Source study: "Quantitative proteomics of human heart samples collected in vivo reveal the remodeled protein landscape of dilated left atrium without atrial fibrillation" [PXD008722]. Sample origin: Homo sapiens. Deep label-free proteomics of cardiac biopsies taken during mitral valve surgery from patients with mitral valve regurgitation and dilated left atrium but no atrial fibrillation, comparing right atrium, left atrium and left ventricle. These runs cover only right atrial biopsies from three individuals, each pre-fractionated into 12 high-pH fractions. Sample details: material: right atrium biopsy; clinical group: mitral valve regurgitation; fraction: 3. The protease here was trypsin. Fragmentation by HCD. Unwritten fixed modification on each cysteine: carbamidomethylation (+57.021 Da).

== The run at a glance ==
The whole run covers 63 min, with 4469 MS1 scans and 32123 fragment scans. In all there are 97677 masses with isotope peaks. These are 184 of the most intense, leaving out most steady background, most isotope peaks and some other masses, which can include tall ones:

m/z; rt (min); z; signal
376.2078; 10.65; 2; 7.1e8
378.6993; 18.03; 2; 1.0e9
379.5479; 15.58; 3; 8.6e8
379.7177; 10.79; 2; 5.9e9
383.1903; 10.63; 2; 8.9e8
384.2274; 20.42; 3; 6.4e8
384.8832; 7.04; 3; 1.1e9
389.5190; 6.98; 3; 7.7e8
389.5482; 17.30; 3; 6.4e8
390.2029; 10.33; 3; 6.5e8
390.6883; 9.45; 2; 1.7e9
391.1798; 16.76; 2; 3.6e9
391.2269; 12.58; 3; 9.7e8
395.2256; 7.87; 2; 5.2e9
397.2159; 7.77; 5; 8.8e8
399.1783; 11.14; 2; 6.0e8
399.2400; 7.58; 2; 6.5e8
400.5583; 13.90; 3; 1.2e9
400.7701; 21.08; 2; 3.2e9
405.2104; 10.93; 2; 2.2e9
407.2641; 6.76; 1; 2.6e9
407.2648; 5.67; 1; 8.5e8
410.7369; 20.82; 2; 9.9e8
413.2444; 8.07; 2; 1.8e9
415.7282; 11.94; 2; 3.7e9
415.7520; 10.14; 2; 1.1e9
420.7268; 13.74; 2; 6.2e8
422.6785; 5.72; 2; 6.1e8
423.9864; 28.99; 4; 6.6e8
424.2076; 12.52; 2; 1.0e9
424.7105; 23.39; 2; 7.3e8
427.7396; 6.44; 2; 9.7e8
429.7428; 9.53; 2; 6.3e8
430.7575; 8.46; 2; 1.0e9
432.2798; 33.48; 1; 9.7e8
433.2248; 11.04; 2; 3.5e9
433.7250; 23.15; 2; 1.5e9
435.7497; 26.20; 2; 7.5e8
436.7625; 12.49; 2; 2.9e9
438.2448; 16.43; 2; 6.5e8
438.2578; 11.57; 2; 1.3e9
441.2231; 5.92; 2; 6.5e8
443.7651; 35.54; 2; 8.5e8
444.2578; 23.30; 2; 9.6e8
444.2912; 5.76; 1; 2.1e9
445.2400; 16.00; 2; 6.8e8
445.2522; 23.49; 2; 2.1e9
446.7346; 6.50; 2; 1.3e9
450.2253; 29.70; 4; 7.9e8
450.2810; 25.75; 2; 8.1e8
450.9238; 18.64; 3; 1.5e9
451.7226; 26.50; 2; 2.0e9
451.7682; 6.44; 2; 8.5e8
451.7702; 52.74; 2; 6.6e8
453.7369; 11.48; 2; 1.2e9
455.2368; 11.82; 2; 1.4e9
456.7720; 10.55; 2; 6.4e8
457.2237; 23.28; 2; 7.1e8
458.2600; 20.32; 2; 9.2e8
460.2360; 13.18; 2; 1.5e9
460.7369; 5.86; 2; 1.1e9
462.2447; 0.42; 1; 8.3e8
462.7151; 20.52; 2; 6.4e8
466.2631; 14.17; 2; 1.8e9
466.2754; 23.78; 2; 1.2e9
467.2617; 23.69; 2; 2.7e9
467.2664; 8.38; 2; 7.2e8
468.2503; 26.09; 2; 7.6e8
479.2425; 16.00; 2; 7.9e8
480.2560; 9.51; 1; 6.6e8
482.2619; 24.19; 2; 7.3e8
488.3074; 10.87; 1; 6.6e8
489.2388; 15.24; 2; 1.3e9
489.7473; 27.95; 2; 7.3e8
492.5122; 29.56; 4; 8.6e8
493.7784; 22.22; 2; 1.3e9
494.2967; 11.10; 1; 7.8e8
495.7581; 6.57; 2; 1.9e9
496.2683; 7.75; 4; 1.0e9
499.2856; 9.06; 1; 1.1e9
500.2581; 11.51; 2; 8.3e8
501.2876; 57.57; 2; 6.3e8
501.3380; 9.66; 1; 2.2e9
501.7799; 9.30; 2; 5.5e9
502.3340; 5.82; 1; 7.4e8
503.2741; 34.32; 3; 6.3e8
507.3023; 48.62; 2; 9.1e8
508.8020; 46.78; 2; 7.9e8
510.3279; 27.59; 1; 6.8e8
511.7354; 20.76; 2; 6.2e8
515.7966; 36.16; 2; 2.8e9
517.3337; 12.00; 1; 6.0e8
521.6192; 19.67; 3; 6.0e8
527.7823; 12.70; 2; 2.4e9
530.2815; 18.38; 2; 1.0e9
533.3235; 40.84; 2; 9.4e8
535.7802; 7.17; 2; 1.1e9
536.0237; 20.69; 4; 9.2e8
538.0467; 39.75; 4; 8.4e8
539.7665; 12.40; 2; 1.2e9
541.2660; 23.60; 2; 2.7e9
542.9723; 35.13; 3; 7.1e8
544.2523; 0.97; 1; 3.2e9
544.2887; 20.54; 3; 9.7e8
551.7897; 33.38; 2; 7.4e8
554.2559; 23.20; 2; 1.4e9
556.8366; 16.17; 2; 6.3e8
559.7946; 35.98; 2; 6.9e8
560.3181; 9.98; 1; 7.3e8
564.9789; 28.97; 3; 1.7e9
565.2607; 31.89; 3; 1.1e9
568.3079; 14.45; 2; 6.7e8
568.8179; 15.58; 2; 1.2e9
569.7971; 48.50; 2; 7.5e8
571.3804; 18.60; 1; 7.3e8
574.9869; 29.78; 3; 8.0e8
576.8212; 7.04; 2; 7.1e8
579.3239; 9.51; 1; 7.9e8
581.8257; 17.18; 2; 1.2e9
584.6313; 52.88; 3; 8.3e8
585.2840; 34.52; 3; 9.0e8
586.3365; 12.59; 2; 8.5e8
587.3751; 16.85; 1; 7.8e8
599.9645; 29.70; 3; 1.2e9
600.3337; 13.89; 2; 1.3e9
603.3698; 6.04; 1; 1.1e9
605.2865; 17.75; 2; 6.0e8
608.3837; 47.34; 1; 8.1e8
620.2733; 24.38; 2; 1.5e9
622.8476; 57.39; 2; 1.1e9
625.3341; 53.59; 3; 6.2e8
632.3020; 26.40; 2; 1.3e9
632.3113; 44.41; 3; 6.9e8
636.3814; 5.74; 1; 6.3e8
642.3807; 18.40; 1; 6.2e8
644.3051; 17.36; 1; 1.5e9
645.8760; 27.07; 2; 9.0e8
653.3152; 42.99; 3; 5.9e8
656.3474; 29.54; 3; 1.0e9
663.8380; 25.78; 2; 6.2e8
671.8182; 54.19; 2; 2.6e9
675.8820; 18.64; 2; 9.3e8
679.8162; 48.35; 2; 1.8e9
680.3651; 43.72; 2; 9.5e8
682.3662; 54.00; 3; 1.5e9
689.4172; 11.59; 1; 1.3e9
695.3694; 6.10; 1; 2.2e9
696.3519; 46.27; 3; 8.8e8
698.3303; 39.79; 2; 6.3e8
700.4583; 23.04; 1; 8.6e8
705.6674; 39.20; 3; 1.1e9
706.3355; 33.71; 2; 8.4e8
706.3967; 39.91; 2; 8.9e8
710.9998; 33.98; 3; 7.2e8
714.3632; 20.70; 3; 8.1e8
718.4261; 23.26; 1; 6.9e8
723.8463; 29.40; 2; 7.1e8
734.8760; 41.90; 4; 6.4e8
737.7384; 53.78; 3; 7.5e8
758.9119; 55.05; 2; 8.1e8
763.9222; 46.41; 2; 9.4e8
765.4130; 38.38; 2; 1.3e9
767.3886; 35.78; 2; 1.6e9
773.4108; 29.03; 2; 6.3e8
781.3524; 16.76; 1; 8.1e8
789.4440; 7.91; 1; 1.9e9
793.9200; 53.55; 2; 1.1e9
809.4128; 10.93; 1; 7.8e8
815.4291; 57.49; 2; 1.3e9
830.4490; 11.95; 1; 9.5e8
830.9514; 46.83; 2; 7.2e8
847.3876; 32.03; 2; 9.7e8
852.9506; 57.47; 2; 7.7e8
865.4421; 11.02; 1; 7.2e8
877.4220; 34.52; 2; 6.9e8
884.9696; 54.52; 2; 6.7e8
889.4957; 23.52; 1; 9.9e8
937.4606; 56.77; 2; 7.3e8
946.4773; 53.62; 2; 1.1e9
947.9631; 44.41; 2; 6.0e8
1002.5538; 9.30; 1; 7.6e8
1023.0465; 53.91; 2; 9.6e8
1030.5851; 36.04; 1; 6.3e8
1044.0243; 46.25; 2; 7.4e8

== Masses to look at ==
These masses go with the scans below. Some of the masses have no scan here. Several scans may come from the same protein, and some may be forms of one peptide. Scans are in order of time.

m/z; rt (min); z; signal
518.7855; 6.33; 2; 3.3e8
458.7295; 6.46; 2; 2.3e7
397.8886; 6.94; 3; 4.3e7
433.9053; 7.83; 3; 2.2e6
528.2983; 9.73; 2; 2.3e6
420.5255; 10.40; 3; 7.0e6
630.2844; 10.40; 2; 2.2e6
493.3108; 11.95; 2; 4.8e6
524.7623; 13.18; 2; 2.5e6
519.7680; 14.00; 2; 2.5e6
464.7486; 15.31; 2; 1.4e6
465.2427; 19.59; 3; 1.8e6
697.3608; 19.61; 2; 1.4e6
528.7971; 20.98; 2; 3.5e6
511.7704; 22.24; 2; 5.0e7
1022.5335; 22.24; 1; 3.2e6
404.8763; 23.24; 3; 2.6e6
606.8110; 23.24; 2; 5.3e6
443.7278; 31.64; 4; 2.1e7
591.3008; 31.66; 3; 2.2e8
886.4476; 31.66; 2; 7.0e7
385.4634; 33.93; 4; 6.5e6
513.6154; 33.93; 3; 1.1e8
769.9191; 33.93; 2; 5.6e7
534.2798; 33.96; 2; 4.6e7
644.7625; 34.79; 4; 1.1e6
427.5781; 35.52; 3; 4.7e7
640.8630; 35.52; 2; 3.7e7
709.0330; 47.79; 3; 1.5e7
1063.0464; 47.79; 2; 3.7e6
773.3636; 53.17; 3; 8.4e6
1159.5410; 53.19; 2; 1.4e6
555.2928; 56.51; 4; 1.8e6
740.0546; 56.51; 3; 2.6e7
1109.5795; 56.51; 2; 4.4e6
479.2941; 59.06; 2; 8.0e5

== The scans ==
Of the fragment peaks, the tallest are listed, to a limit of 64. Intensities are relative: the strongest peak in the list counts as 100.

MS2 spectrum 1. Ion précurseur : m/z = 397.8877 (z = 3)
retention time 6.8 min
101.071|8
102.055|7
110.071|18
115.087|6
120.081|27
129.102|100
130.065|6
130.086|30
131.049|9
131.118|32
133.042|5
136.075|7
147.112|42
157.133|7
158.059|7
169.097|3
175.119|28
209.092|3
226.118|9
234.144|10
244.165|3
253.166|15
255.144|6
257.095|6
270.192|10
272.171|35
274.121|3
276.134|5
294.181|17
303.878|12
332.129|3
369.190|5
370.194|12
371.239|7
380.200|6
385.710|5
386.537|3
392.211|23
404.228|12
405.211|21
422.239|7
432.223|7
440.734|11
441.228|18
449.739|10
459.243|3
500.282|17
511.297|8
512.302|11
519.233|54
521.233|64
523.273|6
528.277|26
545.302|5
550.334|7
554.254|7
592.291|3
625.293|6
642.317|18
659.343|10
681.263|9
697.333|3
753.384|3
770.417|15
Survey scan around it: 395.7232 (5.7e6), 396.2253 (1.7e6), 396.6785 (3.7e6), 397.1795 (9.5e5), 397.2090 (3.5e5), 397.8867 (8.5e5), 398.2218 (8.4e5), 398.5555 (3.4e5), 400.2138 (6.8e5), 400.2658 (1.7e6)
Suggested sequence: LREENKQFK - very high, 99%
Source protein: Vesicle-associated membrane protein-associated protein B/C (VAPB, O95292)
Ions assigned: 147.112 y1; 294.181 y2; 422.239 y3; 550.334 y4; 270.192 b2; 528.277 b4; 642.317 b5; 770.417 b6; 385.710 b6++; 449.739 b7++; 523.273 b8++; 129.102 y1-H2O; 130.086 y1-NH3; 404.228 y3-H2O; 405.211 y3-NH3; 253.166 b2-NH3; 625.293 b5-NH3; 753.384 b6-NH3; 440.734 b7-H2O++; 441.228 b7-NH3++; 371.239 a3; 500.282 a4; 392.211 prec-NH3+++; 101.071 Q immonium; 102.055 E immonium; 120.081 F immonium

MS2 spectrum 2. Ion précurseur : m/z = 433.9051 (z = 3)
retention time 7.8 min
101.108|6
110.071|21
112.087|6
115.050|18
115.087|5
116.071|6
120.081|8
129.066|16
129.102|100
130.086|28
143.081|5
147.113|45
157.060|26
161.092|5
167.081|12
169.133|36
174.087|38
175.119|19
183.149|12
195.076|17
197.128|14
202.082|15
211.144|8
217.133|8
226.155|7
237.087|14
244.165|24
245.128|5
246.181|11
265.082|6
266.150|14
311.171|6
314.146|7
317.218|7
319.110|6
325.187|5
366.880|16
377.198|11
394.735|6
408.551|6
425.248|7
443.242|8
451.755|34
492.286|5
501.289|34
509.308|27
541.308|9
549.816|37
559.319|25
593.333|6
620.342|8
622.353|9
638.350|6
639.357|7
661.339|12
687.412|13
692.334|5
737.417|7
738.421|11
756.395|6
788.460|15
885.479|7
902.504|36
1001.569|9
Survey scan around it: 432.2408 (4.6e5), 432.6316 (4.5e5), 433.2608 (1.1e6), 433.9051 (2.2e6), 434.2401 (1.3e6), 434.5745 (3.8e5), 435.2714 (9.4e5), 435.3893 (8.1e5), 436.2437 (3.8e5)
Suggested sequence: NSPVNTKNQAVK - very high, 99%
Source protein: Actin-related protein 2/3 complex subunit 5-like protein (ARPC5L, Q9BPX5)
Ions assigned: 147.113 y1; 246.181 y2; 317.218 y3; 559.319 y5; 687.412 y6; 788.460 y7; 394.735 y7++; 902.504 y8; 451.755 y8++; 1001.569 y9; 501.289 y9++; 549.816 y10++; 366.880 y10+++; 593.333 y11++; 202.082 b2; 129.102 y1-H2O; 130.086 y1-NH3; 885.479 y8-NH3; 443.242 y8-NH3++; 492.286 y9-H2O++; 541.308 y10-NH3++; 174.087 a2; 169.133 int(PV-CO); 197.128 int(PV); 311.171 int(PVN); 314.146 int(NQA); 101.108 K immonium
Likely also present: KVEPPAPK, charge 2, m/z 433.26; its peaks: 244.165 y2; 509.308 y5; 622.353 b6; 638.350 y6; 737.417 y7

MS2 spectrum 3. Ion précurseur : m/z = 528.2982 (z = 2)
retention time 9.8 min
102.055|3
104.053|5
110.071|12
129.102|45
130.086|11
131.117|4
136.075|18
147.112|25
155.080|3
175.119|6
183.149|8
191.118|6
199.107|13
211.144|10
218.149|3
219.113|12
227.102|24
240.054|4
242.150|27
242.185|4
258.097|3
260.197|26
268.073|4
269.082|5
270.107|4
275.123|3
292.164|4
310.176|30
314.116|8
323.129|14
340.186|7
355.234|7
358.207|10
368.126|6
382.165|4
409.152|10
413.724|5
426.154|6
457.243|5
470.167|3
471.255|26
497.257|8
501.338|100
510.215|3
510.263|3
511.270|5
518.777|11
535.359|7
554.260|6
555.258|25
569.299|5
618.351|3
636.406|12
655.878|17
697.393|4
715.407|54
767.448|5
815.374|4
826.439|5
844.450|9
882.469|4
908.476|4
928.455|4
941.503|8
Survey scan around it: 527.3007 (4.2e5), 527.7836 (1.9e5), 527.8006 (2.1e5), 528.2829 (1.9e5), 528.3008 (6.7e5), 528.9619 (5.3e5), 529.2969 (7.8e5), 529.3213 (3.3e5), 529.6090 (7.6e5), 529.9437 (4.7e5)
Suggested sequence: LPEPSKNAAK as its M+1 isotope - very high, 99%
Source protein: Kelch-like protein 41 (KLHL41, O60662)
Ions assigned: 147.112 y1; 218.149 y2; 618.351 y6; 715.407 y7; 358.207 y7++; 844.450 y8; 941.503 y9; 471.255 y9++; 211.144 b2; 340.186 b3; 908.476 b9; 129.102 y1-H2O; 130.086 y1-NH3; 697.393 y7-H2O; 826.439 y8-H2O; 413.724 y8-H2O++; 183.149 a2; 569.299 int(PSKNAA); 102.055 E immonium

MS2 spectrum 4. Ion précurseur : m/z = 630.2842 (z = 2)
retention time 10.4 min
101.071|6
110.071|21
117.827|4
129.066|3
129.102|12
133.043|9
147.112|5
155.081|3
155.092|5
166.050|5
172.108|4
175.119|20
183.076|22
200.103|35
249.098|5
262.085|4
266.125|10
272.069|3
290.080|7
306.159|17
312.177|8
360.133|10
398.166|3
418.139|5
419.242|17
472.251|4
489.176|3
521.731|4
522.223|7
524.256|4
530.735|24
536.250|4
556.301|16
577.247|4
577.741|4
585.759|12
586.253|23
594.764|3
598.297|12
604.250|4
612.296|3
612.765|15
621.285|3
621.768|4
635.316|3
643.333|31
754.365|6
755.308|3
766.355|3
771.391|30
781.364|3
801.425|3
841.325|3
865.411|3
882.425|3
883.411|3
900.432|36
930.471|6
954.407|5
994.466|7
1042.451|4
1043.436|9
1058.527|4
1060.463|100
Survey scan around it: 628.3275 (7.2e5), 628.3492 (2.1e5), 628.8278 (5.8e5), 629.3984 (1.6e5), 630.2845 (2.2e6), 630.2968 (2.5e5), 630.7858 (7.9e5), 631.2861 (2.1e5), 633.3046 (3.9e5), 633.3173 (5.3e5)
Suggested sequence: AQCEQSHLMR - very high, 99%
Source protein: Colorectal mutant cancer protein (MCC, P23508)
Ions assigned: 175.119 y1; 306.159 y2; 419.242 y3; 556.301 y4; 643.333 y5; 771.391 y6; 900.432 y7; 1060.463 y8; 530.735 y8++; 594.764 y9++; 200.103 b2; 360.133 b3; 489.176 b4; 841.325 b7; 954.407 b8; 754.365 y6-NH3; 882.425 y7-H2O; 883.411 y7-NH3; 1042.451 y8-H2O; 1043.436 y8-NH3; 521.731 y8-H2O++; 522.223 y8-NH3++; 585.759 y9-H2O++; 586.253 y9-NH3++; 183.076 b2-NH3; 172.108 a2; 621.768 prec-NH3++; 262.085 int(CE-CO); 272.069 int(CE-H2O); 290.080 int(CE); 418.139 int(QCE); 101.071 Q immonium; 110.071 H immonium; 133.043 C(cam) immonium

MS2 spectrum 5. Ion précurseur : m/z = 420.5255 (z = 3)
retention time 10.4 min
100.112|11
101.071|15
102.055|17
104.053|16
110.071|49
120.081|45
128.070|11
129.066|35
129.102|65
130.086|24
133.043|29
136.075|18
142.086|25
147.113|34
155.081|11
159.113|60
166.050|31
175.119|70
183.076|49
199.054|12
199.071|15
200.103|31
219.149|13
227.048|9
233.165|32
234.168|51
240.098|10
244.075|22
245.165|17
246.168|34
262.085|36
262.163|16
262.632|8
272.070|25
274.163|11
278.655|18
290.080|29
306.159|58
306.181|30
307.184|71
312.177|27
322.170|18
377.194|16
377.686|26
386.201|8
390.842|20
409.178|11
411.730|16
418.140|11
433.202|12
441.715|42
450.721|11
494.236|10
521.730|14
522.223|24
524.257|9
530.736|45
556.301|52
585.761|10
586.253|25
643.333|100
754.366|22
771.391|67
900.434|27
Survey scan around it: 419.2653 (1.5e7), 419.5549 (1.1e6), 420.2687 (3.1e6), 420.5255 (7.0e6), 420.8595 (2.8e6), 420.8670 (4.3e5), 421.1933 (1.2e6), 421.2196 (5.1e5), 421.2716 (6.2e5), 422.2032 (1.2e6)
Same neutral mass as scan 4, at another charge and at about the same time. Recurring here: scan 4's b2, y1, y2, y4, y5, y6, y7 and y8++.
Suggested sequence: AQCEQSHLMR - very high, 99%
Source protein: Colorectal mutant cancer protein (MCC, P23508)
Ions assigned: 175.119 y1; 306.159 y2; 556.301 y4; 278.655 y4++; 643.333 y5; 322.170 y5++; 771.391 y6; 386.201 y6++; 900.434 y7; 450.721 y7++; 530.736 y8++; 200.103 b2; 754.366 y6-NH3; 377.194 y6-H2O++; 377.686 y6-NH3++; 441.715 y7-H2O++; 521.730 y8-H2O++; 522.223 y8-NH3++; 585.761 y9-H2O++; 586.253 y9-NH3++; 183.076 b2-NH3; 262.085 int(CE-CO); 272.070 int(CE-H2O); 290.080 int(CE); 418.140 int(QCE); 101.071 Q immonium; 102.055 E immonium; 104.053 M immonium; 110.071 H immonium; 133.043 C(cam) immonium

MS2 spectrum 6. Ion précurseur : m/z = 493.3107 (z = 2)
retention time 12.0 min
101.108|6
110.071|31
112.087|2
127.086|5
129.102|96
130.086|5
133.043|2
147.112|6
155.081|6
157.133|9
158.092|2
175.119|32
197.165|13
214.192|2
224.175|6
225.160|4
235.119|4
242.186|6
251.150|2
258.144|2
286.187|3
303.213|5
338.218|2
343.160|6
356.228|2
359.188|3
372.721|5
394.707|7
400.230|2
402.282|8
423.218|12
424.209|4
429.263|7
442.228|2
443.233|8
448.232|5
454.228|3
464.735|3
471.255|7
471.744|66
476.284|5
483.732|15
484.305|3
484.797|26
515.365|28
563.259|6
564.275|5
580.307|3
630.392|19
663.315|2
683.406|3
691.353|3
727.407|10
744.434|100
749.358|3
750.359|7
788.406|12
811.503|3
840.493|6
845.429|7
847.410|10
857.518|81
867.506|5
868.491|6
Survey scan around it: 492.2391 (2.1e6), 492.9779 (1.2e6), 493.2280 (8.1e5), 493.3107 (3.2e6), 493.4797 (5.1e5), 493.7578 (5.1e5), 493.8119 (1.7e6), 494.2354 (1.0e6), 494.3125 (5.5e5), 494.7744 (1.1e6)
Suggested sequence: KLNDLVKR - very high, 99%
Source protein: EH domain-containing protein 2 (EHD2, Q9NZN4)
Ions assigned: 175.119 y1; 303.213 y2; 402.282 y3; 515.365 y4; 630.392 y5; 744.434 y6; 372.721 y6++; 857.518 y7; 429.263 y7++; 242.186 b2; 356.228 b3; 471.255 b4; 683.406 b6; 811.503 b7; 158.092 y1-NH3; 286.187 y2-NH3; 727.407 y6-NH3; 840.493 y7-NH3; 224.175 b2-H2O; 225.160 b2-NH3; 338.218 b3-H2O; 454.228 b4-NH3; 101.108 a1; 214.192 a2; 484.305 prec-H2O++; 484.797 prec-NH3++; 343.160 int(LND); 442.228 int(NDLV); 112.087 R-NH3 immonium

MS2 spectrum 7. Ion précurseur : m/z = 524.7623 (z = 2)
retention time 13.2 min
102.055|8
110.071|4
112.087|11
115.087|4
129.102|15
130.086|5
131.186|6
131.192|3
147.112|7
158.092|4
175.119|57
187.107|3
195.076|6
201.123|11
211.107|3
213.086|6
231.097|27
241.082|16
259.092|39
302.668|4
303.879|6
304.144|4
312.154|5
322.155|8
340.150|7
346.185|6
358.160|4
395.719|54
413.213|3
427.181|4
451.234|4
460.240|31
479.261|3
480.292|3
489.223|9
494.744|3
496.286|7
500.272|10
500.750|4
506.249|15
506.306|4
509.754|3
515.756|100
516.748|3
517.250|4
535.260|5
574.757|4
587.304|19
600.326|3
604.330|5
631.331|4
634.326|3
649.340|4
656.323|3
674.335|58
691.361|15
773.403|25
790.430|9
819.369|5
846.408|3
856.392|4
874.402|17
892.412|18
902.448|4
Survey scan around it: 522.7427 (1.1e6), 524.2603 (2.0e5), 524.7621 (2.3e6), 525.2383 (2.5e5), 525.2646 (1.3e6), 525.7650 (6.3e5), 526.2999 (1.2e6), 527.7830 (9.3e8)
Suggested sequence: EEVSSWRR - very high, 98%
Source protein: Eukaryotic translation initiation factor 3 subunit A (EIF3A, Q14152)
Ions assigned: 175.119 y1; 604.330 y4; 302.668 y4++; 691.361 y5; 346.185 y5++; 790.430 y6; 395.719 y6++; 460.240 y7++; 259.092 b2; 358.160 b3; 874.402 b7; 158.092 y1-NH3; 500.272 y3-NH3; 587.304 y4-NH3; 674.335 y5-NH3; 773.403 y6-NH3; 902.448 y7-NH3; 451.234 y7-H2O++; 241.082 b2-H2O; 340.150 b3-H2O; 427.181 b4-H2O; 856.392 b7-H2O; 102.055 a1; 231.097 a2; 846.408 a7; 515.756 prec-H2O++; 187.107 int(VS); 517.250 int(SSWR); 112.087 R-NH3 immonium

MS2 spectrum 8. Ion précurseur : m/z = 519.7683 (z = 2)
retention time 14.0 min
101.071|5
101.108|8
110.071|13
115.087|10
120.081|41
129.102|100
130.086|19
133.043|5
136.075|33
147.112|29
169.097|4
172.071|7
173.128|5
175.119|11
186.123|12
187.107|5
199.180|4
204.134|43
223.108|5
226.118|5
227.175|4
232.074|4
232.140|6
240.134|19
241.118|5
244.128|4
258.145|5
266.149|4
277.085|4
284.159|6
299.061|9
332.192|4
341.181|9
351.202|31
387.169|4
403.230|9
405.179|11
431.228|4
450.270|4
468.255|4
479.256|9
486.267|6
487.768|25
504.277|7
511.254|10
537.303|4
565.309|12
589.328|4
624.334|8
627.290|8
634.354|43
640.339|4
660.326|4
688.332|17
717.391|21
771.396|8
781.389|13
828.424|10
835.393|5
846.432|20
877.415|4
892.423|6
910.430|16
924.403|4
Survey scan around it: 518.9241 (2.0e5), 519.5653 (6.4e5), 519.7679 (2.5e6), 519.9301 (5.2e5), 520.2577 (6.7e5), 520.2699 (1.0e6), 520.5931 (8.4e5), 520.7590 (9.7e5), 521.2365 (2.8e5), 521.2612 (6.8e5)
Suggested sequence: KEM[Oxidation]PSVFGK - very high, 99%
Source protein: EH domain-containing protein 2 (EHD2, Q9NZN4) (or a close relative)
Ions assigned: 147.112 y1; 204.134 y2; 351.202 y3; 450.270 y4; 537.303 y5; 634.354 y6; 781.389 y7; 910.430 y8; 258.145 b2; 405.179 b3; 688.332 b6; 835.393 b7; 892.423 b8; 129.102 y1-H2O; 130.086 y1-NH3; 186.123 y2-H2O; 187.107 y2-NH3; 717.391 y7-CH4SO; 846.432 y8-CH4SO; 240.134 b2-H2O; 241.118 b2-NH3; 341.181 b3-CH4SO; 387.169 b3-H2O; 624.334 b6-CH4SO; 771.396 b7-CH4SO; 828.424 b8-CH4SO; 101.108 a1; 487.768 prec-CH4SO++; 511.254 prec-NH3++; 266.149 int(PSV-H2O); 277.085 int(EM[Oxidation]); 284.159 int(PSV); 431.228 int(PSVF); 120.081 F immonium
Likely also present: KTGQAPGYSYTAANK, charge 3, m/z 519.59; its peaks: 332.192 y3; 403.230 y4; 486.267 b5; 504.277 y5; 640.339 b7

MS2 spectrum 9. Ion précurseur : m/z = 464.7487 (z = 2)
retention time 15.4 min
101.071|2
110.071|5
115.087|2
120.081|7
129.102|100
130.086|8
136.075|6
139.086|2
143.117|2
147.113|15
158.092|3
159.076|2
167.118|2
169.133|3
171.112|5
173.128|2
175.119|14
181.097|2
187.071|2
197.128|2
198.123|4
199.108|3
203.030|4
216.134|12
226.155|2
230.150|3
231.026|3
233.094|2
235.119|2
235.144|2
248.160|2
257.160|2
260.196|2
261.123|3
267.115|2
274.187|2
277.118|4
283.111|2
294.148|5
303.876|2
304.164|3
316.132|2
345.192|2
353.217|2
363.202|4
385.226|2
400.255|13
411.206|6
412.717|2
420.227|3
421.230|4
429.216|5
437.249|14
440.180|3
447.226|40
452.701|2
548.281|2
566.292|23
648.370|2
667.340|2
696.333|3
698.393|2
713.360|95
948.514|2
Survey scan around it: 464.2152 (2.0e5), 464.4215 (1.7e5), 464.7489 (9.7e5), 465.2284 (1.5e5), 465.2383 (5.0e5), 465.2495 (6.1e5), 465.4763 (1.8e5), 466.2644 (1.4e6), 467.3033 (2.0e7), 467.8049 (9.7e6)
Suggested sequence: SKFEYVR - very high, 99%
Source protein: Probable tRNA(His) guanylyltransferase (THG1L, Q9NWX6)
Ions assigned: 175.119 y1; 274.187 y2; 437.249 y3; 566.292 y4; 713.360 y5; 421.230 y6++; 216.134 b2; 363.202 b3; 158.092 y1-NH3; 257.160 y2-NH3; 420.227 y3-NH3; 548.281 y4-H2O; 696.333 y5-NH3; 412.717 y6-NH3++; 198.123 b2-H2O; 199.108 b2-NH3; 345.192 b3-H2O; 277.118 int(FE); 440.180 int(FEY); 120.081 F immonium; 136.075 Y immonium

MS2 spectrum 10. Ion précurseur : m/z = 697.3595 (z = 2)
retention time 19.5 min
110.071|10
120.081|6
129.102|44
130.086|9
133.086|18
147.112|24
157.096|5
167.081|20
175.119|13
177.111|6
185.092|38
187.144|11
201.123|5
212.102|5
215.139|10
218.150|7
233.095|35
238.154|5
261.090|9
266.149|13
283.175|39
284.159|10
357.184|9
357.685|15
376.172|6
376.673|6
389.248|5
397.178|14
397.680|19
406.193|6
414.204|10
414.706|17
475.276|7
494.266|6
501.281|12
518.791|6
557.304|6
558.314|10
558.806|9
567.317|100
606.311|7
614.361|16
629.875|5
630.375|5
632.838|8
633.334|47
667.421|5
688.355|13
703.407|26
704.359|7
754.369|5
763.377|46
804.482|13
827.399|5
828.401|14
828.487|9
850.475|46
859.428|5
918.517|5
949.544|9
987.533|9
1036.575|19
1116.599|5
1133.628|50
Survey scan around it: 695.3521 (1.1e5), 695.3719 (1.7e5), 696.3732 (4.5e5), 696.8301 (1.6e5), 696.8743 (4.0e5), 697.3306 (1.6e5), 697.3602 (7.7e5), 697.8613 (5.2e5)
Suggested sequence: EMPSVFGKENKK - very high, 99%
Source protein: EH domain-containing protein 2 (EHD2, Q9NZN4) (or a close relative)
Ions assigned: 147.112 y1; 389.248 y3; 703.407 y6; 850.475 y7; 949.544 y8; 475.276 y8++; 1036.575 y9; 518.791 y9++; 1133.628 y10; 567.317 y10++; 632.838 y11++; 261.090 b2; 129.102 y1-H2O; 130.086 y1-NH3; 1116.599 y10-NH3; 558.314 y10-H2O++; 558.806 y10-NH3++; 233.095 a2; 688.355 prec-H2O++; 157.096 int(PS-CO); 167.081 int(PS-H2O); 185.092 int(PS); 266.149 int(PSV-H2O); 284.159 int(PSV); 120.081 F immonium

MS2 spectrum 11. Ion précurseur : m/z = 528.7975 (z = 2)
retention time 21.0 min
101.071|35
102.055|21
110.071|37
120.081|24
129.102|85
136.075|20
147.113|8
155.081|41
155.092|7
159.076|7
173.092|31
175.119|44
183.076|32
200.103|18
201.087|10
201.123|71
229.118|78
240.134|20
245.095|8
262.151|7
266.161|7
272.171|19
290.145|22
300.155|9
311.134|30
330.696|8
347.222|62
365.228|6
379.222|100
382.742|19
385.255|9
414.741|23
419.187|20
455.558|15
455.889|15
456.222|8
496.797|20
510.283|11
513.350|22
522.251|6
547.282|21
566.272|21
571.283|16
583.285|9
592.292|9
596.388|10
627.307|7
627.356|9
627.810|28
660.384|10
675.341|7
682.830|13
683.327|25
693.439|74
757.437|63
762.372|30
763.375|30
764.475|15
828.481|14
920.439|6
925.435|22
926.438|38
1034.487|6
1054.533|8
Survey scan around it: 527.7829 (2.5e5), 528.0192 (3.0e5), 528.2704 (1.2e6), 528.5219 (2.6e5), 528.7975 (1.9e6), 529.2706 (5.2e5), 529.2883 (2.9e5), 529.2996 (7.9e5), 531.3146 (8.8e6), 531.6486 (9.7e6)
Suggested sequence: DLAPM[Oxidation]KIPR - very high, 99%
Source protein: Kelch-like protein 41 (KLHL41, O60662)
Ions assigned: 175.119 y1; 272.171 y2; 385.255 y3; 513.350 y4; 660.384 y5; 330.696 y5++; 757.437 y6; 379.222 y6++; 828.481 y7; 414.741 y7++; 229.118 b2; 300.155 b3; 596.388 y5-CH4SO; 693.439 y6-CH4SO; 347.222 y6-CH4SO++; 764.475 y7-CH4SO; 382.742 y7-CH4SO++; 201.123 a2; 496.797 prec-CH4SO++

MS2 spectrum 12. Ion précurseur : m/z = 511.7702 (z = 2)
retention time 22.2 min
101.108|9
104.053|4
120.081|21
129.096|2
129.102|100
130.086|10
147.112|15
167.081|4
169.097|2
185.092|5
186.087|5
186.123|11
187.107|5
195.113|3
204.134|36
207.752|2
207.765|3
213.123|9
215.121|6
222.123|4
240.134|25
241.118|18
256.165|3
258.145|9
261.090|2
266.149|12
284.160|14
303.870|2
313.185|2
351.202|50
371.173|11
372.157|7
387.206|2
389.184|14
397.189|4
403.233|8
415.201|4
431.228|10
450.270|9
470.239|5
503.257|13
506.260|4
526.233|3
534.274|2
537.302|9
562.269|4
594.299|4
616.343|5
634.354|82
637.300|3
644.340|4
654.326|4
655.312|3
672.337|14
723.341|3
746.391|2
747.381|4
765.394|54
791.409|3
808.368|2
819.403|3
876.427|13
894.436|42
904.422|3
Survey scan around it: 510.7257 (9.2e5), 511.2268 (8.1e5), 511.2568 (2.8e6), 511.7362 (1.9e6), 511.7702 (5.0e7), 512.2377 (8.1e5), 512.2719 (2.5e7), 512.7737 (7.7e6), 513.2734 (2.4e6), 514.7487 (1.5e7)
Compared with scan 8, the neutral mass is about 16.00 Da lighter. The peaks in common include that scan's b2, y1, y2, y3, y4, y5 and y6. Shifted by that mass: that scan's b3 to 389.184, b6 to 672.337, b7 to 819.403, b8 to 876.427, y7 to 765.394.
Suggested sequence: KEMPSVFGK - very high, 99%
Source protein: EH domain-containing protein 2 (EHD2, Q9NZN4) (or a close relative)
Ions assigned: 147.112 y1; 204.134 y2; 351.202 y3; 450.270 y4; 537.302 y5; 634.354 y6; 765.394 y7; 894.436 y8; 258.145 b2; 389.184 b3; 672.337 b6; 819.403 b7; 876.427 b8; 129.102 y1-H2O; 130.086 y1-NH3; 186.123 y2-H2O; 187.107 y2-NH3; 616.343 y6-H2O; 747.381 y7-H2O; 240.134 b2-H2O; 241.118 b2-NH3; 371.173 b3-H2O; 372.157 b3-NH3; 654.326 b6-H2O; 655.312 b6-NH3; 101.108 a1; 644.340 a6; 791.409 a7; 503.257 prec-NH3++; 167.081 int(PS-H2O); 185.092 int(PS); 261.090 int(EM); 266.149 int(PSV-H2O); 284.160 int(PSV); 415.201 int(MPSV); 431.228 int(PSVF); 104.053 M immonium; 120.081 F immonium

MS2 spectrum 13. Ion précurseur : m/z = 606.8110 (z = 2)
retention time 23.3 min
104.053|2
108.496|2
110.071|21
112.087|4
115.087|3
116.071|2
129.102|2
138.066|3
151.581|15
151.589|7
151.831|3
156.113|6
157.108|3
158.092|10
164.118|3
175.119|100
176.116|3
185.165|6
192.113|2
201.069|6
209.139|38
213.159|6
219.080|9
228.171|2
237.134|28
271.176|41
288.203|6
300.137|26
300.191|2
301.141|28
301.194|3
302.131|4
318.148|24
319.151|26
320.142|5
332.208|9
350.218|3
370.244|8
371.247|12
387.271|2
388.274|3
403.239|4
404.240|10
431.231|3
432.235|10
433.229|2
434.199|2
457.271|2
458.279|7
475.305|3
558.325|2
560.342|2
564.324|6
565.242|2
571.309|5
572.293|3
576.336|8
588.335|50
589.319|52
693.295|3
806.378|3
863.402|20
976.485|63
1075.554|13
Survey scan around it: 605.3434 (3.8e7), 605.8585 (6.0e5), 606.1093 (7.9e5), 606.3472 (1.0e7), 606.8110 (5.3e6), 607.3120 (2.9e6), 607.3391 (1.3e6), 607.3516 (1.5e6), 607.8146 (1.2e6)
Suggested sequence: HVIGLQMGSN[Deamidated]R - very high, 99%
Source protein: Transgelin (TAGLN, Q01995)
Ions assigned: 175.119 y1; 434.199 y4; 565.242 y5; 693.295 y6; 806.378 y7; 863.402 y8; 976.485 y9; 1075.554 y10; 237.134 b2; 350.218 b3; 157.108 y1-H2O; 158.092 y1-NH3; 332.208 b3-H2O; 209.139 a2; 185.165 int(VI-CO); 213.159 int(VI); 104.053 M immonium; 110.071 H immonium; 112.087 R-NH3 immonium

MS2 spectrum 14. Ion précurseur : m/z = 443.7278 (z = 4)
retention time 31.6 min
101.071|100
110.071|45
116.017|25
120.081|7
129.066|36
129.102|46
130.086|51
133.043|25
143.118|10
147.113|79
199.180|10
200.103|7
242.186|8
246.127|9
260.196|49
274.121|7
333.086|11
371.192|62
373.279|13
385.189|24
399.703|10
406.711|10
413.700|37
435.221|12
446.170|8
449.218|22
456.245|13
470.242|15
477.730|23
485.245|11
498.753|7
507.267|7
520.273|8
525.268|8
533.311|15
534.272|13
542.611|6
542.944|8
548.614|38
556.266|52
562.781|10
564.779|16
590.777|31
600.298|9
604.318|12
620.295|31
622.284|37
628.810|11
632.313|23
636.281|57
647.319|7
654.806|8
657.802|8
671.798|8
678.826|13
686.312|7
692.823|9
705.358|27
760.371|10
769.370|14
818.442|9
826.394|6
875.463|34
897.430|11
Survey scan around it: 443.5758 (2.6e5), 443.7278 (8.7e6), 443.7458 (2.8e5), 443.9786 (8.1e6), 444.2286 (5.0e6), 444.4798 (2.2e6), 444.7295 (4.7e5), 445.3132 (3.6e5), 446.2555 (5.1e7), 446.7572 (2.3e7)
Suggested sequence: GAAQREFHGLGDCIIK - very high, 99%
Source protein: ADP/ATP translocase 1 (SLC25A4, P12235)
Ions assigned: 147.113 y1; 260.196 y2; 373.279 y3; 533.311 y4; 705.358 y6; 818.442 y7; 875.463 y8; 548.614 y14+++; 129.066 b2; 200.103 b3; 760.371 b7; 897.430 b8; 449.218 b8++; 477.730 b9++; 534.272 b10++; 562.781 b11++; 620.295 b12++; 129.102 y1-H2O; 130.086 y1-NH3; 242.186 y2-H2O; 525.268 b10-H2O++; 101.071 a2; 246.127 int(CI-CO); 274.121 int(CI); 333.086 int(GDC); 446.170 int(LGDC); 485.245 int(AQRE); 110.071 H immonium; 120.081 F immonium; 133.043 C(cam) immonium

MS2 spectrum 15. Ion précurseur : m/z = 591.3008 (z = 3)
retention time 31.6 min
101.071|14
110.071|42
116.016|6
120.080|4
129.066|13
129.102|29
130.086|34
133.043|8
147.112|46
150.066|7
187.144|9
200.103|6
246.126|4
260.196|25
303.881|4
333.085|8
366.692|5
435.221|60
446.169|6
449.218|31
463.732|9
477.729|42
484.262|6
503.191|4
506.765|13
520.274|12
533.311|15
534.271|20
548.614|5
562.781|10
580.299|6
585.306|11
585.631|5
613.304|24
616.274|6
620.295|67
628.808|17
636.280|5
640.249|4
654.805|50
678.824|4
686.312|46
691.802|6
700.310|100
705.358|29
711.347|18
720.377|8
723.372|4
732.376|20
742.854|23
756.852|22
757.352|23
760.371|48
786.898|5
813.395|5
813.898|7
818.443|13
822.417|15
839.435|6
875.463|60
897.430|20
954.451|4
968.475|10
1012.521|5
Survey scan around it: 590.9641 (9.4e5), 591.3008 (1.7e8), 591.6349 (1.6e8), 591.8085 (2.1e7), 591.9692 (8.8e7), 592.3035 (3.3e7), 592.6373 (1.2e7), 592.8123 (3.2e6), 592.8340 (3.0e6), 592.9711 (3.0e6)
The same neutral mass as scan 14, in a different charge state and at about the same time. Recurring here: scan 14's b12++, y1, y2, y4, y6, y7, y8 and y14+++.
Suggested sequence: GAAQREFHGLGDCIIK - very high, 99%
Source protein: ADP/ATP translocase 1 (SLC25A4, P12235)
Ions assigned: 147.112 y1; 260.196 y2; 187.144 y3++; 533.311 y4; 705.358 y6; 818.443 y7; 875.463 y8; 1012.521 y9; 506.765 y9++; 580.299 y10++; 786.898 y13++; 822.417 y14++; 548.614 y14+++; 129.066 b2; 200.103 b3; 484.262 b5; 613.304 b6; 760.371 b7; 897.430 b8; 449.218 b8++; 954.451 b9; 477.729 b9++; 534.271 b10++; 562.781 b11++; 620.295 b12++; 700.310 b13++; 756.852 b14++; 813.395 b15++; 129.102 y1-H2O; 130.086 y1-NH3; 813.898 y14-NH3++; 691.802 b13-NH3++; 101.071 a2; 585.306 a6; 732.376 a7; 333.085 int(GDC); 446.169 int(LGDC); 110.071 H immonium; 120.080 F immonium; 133.043 C(cam) immonium; 757.352 b14++ 13C

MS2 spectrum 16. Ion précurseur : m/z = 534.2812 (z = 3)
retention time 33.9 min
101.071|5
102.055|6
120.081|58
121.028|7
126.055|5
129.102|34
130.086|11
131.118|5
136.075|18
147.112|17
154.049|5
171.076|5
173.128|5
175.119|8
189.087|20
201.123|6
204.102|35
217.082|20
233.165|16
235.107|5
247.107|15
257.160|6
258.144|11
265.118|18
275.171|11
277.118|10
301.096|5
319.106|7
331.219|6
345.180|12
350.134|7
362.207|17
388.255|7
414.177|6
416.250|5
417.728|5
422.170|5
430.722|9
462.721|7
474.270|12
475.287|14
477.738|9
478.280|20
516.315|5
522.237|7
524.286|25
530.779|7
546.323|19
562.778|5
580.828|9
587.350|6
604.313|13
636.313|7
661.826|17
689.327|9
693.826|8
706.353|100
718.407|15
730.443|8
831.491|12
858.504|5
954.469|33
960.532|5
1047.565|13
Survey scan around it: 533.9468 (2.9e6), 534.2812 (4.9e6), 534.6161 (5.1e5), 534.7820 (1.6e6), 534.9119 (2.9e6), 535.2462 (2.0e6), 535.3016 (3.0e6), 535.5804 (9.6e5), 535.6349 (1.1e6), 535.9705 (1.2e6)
Suggested sequence: EYFLSEIDEAKKK as its M+1 isotope - very high, 99%
Source protein: Kelch-like protein 41 (KLHL41, O60662)
Ions assigned: 147.112 y1; 718.407 y6; 831.491 y7; 416.250 y7++; 960.532 y8; 1047.565 y9; 524.286 y9++; 580.828 y10++; 129.102 y1-H2O; 130.086 y1-NH3; 422.170 b3-H2O; 102.055 a1; 265.118 a2; 120.081 F immonium; 136.075 Y immonium

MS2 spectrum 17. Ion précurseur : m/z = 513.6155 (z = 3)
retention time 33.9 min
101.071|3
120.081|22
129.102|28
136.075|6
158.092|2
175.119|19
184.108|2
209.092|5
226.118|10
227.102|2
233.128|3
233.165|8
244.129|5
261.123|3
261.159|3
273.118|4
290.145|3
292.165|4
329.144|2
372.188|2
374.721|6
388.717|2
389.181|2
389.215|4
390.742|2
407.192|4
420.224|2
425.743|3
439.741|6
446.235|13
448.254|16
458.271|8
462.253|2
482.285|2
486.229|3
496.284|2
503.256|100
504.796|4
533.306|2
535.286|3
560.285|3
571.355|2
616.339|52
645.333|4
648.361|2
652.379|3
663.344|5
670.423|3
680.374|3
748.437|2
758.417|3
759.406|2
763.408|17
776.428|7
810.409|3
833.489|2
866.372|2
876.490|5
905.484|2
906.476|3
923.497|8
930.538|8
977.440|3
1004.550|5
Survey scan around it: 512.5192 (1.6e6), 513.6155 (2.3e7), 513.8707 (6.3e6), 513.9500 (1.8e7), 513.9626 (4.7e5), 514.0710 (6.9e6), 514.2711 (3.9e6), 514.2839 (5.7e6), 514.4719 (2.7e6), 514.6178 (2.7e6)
Suggested sequence: DKYKQLFLGGVDR - very high, 98%
Source protein: ADP/ATP translocase 1 (SLC25A4, P12235)
Ions assigned: 175.119 y1; 290.145 y2; 389.215 y3; 446.235 y4; 503.256 y5; 616.339 y6; 763.408 y7; 876.490 y8; 1004.550 y9; 648.361 y11++; 244.129 b2; 407.192 b3; 535.286 b4; 663.344 b5; 776.428 b6; 388.717 b6++; 923.497 b7; 462.253 b7++; 158.092 y1-NH3; 273.118 y2-NH3; 372.188 y3-NH3; 486.229 y5-NH3; 226.118 b2-H2O; 227.102 b2-NH3; 389.181 b3-H2O; 645.333 b5-H2O; 758.417 b6-H2O; 759.406 b6-NH3; 905.484 b7-H2O; 906.476 b7-NH3; 748.437 a6; 233.165 int(LF-CO); 261.159 int(LF); 292.165 int(KY); 329.144 int(GGVD); 420.224 int(YKQ); 533.306 int(YKQL); 101.071 Q immonium; 120.081 F immonium; 136.075 Y immonium

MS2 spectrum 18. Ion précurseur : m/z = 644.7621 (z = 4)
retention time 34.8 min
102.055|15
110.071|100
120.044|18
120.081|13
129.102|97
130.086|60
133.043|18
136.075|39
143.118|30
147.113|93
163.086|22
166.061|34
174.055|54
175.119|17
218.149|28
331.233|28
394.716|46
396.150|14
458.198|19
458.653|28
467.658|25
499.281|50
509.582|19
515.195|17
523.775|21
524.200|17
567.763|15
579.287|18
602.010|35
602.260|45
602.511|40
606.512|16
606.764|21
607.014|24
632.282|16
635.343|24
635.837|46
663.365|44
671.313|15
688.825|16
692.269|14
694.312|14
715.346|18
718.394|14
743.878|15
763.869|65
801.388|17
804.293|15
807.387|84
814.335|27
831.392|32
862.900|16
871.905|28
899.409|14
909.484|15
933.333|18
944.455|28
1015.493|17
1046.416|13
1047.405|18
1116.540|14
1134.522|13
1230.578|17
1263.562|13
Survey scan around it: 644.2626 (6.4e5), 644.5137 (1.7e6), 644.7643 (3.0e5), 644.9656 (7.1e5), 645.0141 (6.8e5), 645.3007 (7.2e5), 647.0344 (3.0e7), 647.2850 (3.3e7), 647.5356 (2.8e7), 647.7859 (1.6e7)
Suggested sequence: no peptide assigned

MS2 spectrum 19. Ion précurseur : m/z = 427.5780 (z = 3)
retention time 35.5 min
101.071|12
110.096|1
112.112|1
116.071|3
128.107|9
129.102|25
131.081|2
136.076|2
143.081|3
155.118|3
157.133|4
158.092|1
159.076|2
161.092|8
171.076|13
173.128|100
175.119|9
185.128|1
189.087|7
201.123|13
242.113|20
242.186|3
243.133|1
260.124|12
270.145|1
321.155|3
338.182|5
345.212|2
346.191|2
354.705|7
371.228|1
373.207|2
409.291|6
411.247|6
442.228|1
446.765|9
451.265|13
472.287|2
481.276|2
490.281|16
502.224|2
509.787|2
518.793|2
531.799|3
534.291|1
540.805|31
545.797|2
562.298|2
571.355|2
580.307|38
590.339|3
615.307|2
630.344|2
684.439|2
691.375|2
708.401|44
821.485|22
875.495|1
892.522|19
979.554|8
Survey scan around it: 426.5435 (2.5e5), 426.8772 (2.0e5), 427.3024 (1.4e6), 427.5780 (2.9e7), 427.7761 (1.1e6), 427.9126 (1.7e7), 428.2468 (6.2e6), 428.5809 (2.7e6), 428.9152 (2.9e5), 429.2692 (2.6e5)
Suggested sequence: TVTSALKELYR - very high, 99%
Source protein: EH domain-containing protein 2 (EHD2, Q9NZN4)
Ions assigned: 175.119 y1; 338.182 y2; 451.265 y3; 580.307 y4; 708.401 y5; 354.705 y5++; 821.485 y6; 411.247 y6++; 892.522 y7; 446.765 y7++; 979.554 y8; 490.281 y8++; 540.805 y9++; 590.339 y10++; 201.123 b2; 158.092 y1-NH3; 321.155 y2-NH3; 562.298 y4-H2O; 691.375 y5-NH3; 346.191 y5-NH3++; 875.495 y7-NH3; 481.276 y8-H2O++; 531.799 y9-H2O++; 442.228 b5-H2O; 173.128 a2; 131.081 int(SA-CO); 157.133 int(AL-CO); 159.076 int(SA); 161.092 int(TS-CO); 171.076 int(TS-H2O); 185.128 int(AL); 189.087 int(TS); 242.113 int(TSA-H2O); 242.186 int(LK); 243.133 int(EL); 260.124 int(TSA); 371.228 int(LKE); 373.207 int(TSAL); 534.291 int(KELY); 136.076 Y immonium

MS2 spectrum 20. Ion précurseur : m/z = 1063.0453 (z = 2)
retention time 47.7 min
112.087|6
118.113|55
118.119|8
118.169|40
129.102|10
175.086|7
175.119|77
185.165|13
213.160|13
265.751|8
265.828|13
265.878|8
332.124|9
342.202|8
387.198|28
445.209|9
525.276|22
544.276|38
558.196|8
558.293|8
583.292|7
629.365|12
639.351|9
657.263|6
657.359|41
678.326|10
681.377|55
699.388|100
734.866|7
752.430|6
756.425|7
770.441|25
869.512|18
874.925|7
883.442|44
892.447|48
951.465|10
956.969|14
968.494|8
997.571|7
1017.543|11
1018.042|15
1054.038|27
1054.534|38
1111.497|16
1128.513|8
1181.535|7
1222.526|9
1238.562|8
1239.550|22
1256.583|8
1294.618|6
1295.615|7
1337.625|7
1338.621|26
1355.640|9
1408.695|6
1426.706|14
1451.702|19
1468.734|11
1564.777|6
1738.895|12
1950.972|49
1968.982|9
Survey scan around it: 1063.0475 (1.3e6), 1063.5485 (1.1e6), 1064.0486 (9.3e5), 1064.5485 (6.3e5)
Suggested sequence: LVEW[Oxidation]IIVQCGPDVGRPDR - high, 90%
Source protein: Transgelin (TAGLN, Q01995)
Ions assigned: 175.119 y1; 387.198 y3; 699.388 y6; 968.494 y9; 1128.513 y10; 1256.583 y11; 1355.640 y12; 678.326 y12++; 1468.734 y13; 734.866 y13++; 892.447 y15++; 956.969 y16++; 213.160 b2; 342.202 b3; 544.276 b4; 657.359 b5; 770.441 b6; 869.512 b7; 997.571 b8; 1426.706 b12; 1738.895 b15; 1950.972 b17; 583.292 y5-NH3; 681.377 y6-H2O; 951.465 y9-NH3; 1111.497 y10-NH3; 1238.562 y11-H2O; 1239.550 y11-NH3; 1337.625 y12-H2O; 1338.621 y12-NH3; 1451.702 y13-NH3; 883.442 y15-H2O++; 639.351 b5-H2O; 752.430 b6-H2O; 1408.695 b12-H2O; 1564.777 b14-H2O; 185.165 a2; 629.365 a5; 1054.038 prec-H2O++; 1054.534 prec-NH3++; 332.124 int(EW[Oxidation]); 445.209 int(EW[Oxidation]I); 525.276 int(PDVGR); 558.293 int(EW[Oxidation]II); 112.087 R-NH3 immonium

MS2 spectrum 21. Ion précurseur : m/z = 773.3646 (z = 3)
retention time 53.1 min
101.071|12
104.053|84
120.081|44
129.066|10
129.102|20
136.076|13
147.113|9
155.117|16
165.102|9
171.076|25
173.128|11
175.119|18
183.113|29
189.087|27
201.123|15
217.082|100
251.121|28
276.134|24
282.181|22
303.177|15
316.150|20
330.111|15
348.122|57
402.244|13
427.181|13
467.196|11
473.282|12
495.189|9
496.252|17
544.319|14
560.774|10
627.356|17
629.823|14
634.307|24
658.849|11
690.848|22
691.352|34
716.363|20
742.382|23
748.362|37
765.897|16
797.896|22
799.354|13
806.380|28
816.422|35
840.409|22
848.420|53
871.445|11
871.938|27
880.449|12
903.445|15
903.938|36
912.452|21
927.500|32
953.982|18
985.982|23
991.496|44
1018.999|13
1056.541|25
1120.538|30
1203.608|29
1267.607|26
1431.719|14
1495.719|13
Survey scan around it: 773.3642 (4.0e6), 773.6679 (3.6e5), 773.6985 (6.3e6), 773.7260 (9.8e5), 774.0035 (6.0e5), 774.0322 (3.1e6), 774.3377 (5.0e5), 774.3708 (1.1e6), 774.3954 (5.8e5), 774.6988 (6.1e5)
Suggested sequence: TDMFQTVDLFEGKDM[Oxidation]AAVQR - very high, 99%
Source protein: Transgelin (TAGLN, Q01995)
Ions assigned: 175.119 y1; 303.177 y2; 402.244 y3; 473.282 y4; 544.319 y5; 691.352 y6; 806.380 y7; 991.496 y9; 496.252 y9++; 1120.538 y10; 560.774 y10++; 1267.607 y11; 634.307 y11++; 690.848 y12++; 1495.719 y13; 748.362 y13++; 797.896 y14++; 848.420 y15++; 912.452 y16++; 985.982 y17++; 217.082 b2; 348.122 b3; 495.189 b4; 627.356 y6-CH4SO; 742.382 y7-CH4SO; 927.500 y9-CH4SO; 1056.541 y10-CH4SO; 1203.608 y11-CH4SO; 658.849 y12-CH4SO++; 1431.719 y13-CH4SO; 716.363 y13-CH4SO++; 765.897 y14-CH4SO++; 816.422 y15-CH4SO++; 880.449 y16-CH4SO++; 903.445 y16-H2O++; 903.938 y16-NH3++; 953.982 y17-CH4SO++; 330.111 b3-H2O; 189.087 a2; 467.196 a4; 173.128 int(TV-CO); 183.113 int(TV-H2O); 201.123 int(TV); 276.134 int(FQ); 316.150 int(TVD); 101.071 Q immonium; 104.053 M immonium; 120.081 F immonium

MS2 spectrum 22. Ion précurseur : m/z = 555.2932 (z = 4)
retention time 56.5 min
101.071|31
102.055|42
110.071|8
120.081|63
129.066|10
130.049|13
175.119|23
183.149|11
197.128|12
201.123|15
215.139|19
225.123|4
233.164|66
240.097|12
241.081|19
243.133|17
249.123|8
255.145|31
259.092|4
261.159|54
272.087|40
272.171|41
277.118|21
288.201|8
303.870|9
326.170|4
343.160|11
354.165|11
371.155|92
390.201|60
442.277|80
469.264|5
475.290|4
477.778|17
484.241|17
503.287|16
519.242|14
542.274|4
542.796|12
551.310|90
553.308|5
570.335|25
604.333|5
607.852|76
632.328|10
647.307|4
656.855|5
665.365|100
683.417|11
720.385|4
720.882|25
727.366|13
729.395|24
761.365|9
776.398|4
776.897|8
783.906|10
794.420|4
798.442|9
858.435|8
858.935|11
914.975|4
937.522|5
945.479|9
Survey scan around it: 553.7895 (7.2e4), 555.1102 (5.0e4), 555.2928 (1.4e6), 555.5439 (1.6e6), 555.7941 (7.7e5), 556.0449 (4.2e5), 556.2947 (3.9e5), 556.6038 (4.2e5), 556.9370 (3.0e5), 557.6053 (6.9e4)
Suggested sequence: LFELEEQDLFRDIQGLPR - very high, 99%
Source protein: EH domain-containing protein 2 (EHD2, Q9NZN4)
Ions assigned: 175.119 y1; 272.171 y2; 442.277 y4; 570.335 y5; 683.417 y6; 798.442 y7; 477.778 y8++; 551.310 y9++; 607.852 y10++; 665.365 y11++; 729.395 y12++; 858.435 y14++; 914.975 y15++; 261.159 b2; 390.201 b3; 503.287 b4; 632.328 b5; 761.365 b6; 255.145 y2-NH3; 553.308 y5-NH3; 937.522 y8-NH3; 469.264 y8-NH3++; 542.796 y9-NH3++; 656.855 y11-NH3++; 720.385 y12-H2O++; 720.882 y12-NH3++; 233.164 a2; 475.290 a4; 604.333 a5; 215.139 int(EL-CO); 225.123 int(EL-H2O); 241.081 int(EE-H2O); 243.133 int(EL); 249.123 int(FE-CO); 259.092 int(EE); 277.118 int(FE); 519.242 int(FELE); 101.071 Q immonium; 102.055 E immonium; 120.081 F immonium; 858.935 y14++ 13C

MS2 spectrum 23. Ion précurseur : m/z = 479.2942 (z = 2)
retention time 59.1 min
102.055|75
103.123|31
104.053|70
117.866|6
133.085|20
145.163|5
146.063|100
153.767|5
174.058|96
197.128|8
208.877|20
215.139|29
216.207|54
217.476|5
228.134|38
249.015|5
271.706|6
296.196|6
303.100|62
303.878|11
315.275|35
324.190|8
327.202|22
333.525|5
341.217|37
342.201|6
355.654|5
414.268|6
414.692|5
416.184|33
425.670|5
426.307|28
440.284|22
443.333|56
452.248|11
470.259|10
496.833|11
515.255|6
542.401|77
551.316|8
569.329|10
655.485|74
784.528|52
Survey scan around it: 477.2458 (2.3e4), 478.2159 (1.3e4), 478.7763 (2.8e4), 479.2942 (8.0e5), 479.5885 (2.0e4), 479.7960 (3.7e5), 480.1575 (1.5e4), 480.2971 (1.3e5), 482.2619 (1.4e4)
Suggested sequence: unidentified

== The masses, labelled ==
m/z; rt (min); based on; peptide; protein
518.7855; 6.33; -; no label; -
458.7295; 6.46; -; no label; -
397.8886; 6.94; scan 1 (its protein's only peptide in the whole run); LREENKQFK; VAPB (rests on one peptide)
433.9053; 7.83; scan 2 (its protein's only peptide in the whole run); NSPVNTKNQAVK; ARPC5L (rests on one peptide)
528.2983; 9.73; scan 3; LPEPSKNAAK as its M+1 isotope; KLHL41
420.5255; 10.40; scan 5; AQCEQSHLMR; MCC
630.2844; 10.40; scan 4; AQCEQSHLMR; MCC
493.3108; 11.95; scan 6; KLNDLVKR; EHD2
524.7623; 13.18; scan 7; EEVSSWRR; EIF3A
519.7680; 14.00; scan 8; KEM[Oxidation]PSVFGK; EHD2 (or a close relative)
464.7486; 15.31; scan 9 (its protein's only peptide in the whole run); SKFEYVR; THG1L (rests on one peptide)
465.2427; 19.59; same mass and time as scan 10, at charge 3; EMPSVFGKENKK; EHD2 (or a close relative)
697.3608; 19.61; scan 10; EMPSVFGKENKK; EHD2 (or a close relative)
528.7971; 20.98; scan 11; DLAPM[Oxidation]KIPR; KLHL41
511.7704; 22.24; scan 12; KEMPSVFGK; EHD2 (or a close relative)
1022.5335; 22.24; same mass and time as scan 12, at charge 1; KEMPSVFGK; EHD2 (or a close relative)
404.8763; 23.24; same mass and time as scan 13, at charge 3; HVIGLQMGSN[Deamidated]R; TAGLN
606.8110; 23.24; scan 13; HVIGLQMGSN[Deamidated]R; TAGLN
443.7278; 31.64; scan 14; GAAQREFHGLGDCIIK; SLC25A4
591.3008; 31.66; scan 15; GAAQREFHGLGDCIIK; SLC25A4
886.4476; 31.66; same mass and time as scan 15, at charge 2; GAAQREFHGLGDCIIK; SLC25A4
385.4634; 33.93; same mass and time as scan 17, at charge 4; DKYKQLFLGGVDR; SLC25A4
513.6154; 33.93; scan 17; DKYKQLFLGGVDR; SLC25A4
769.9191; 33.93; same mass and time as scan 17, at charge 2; DKYKQLFLGGVDR; SLC25A4
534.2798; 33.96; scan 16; EYFLSEIDEAKKK as its M+1 isotope; KLHL41
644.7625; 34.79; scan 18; no label; -
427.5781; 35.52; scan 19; TVTSALKELYR; EHD2
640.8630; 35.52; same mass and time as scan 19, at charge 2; TVTSALKELYR; EHD2
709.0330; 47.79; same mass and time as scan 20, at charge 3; LVEW[Oxidation]IIVQCGPDVGRPDR; TAGLN
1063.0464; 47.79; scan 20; LVEW[Oxidation]IIVQCGPDVGRPDR; TAGLN
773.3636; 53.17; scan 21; TDMFQTVDLFEGKDM[Oxidation]AAVQR; TAGLN
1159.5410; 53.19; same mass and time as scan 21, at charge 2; TDMFQTVDLFEGKDM[Oxidation]AAVQR; TAGLN
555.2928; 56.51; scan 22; LFELEEQDLFRDIQGLPR; EHD2
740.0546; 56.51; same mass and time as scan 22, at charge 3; LFELEEQDLFRDIQGLPR; EHD2
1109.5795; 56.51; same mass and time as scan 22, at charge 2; LFELEEQDLFRDIQGLPR; EHD2
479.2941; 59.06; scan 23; no label; -

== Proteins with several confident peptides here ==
- Scans 3, 11 and 16: 3 peptides of Kelch-like protein 41 (KLHL41, O60662). These scans cover residues 60-72, 263-272 and 477-485 of its 606 residues.
- Scans 6, 8, 10, 12, 19 and 22: 5 peptides of EH domain-containing protein 2 (EHD2, Q9NZN4). These scans cover residues 20-30, 270-287, 293-300 and 316-328 of its 543 residues. 2 of the peptides could also come from a close relative.
- Scans 13, 20 and 21: 3 peptides of Transgelin (TAGLN, Q01995). These scans cover residues 30-47, 109-128 and 173-183 of its 201 residues.
- Scans 14, 15 and 17: 2 peptides of ADP/ATP translocase 1 (SLC25A4, P12235). These scans cover residues 93-105 and 148-163 of its 298 residues.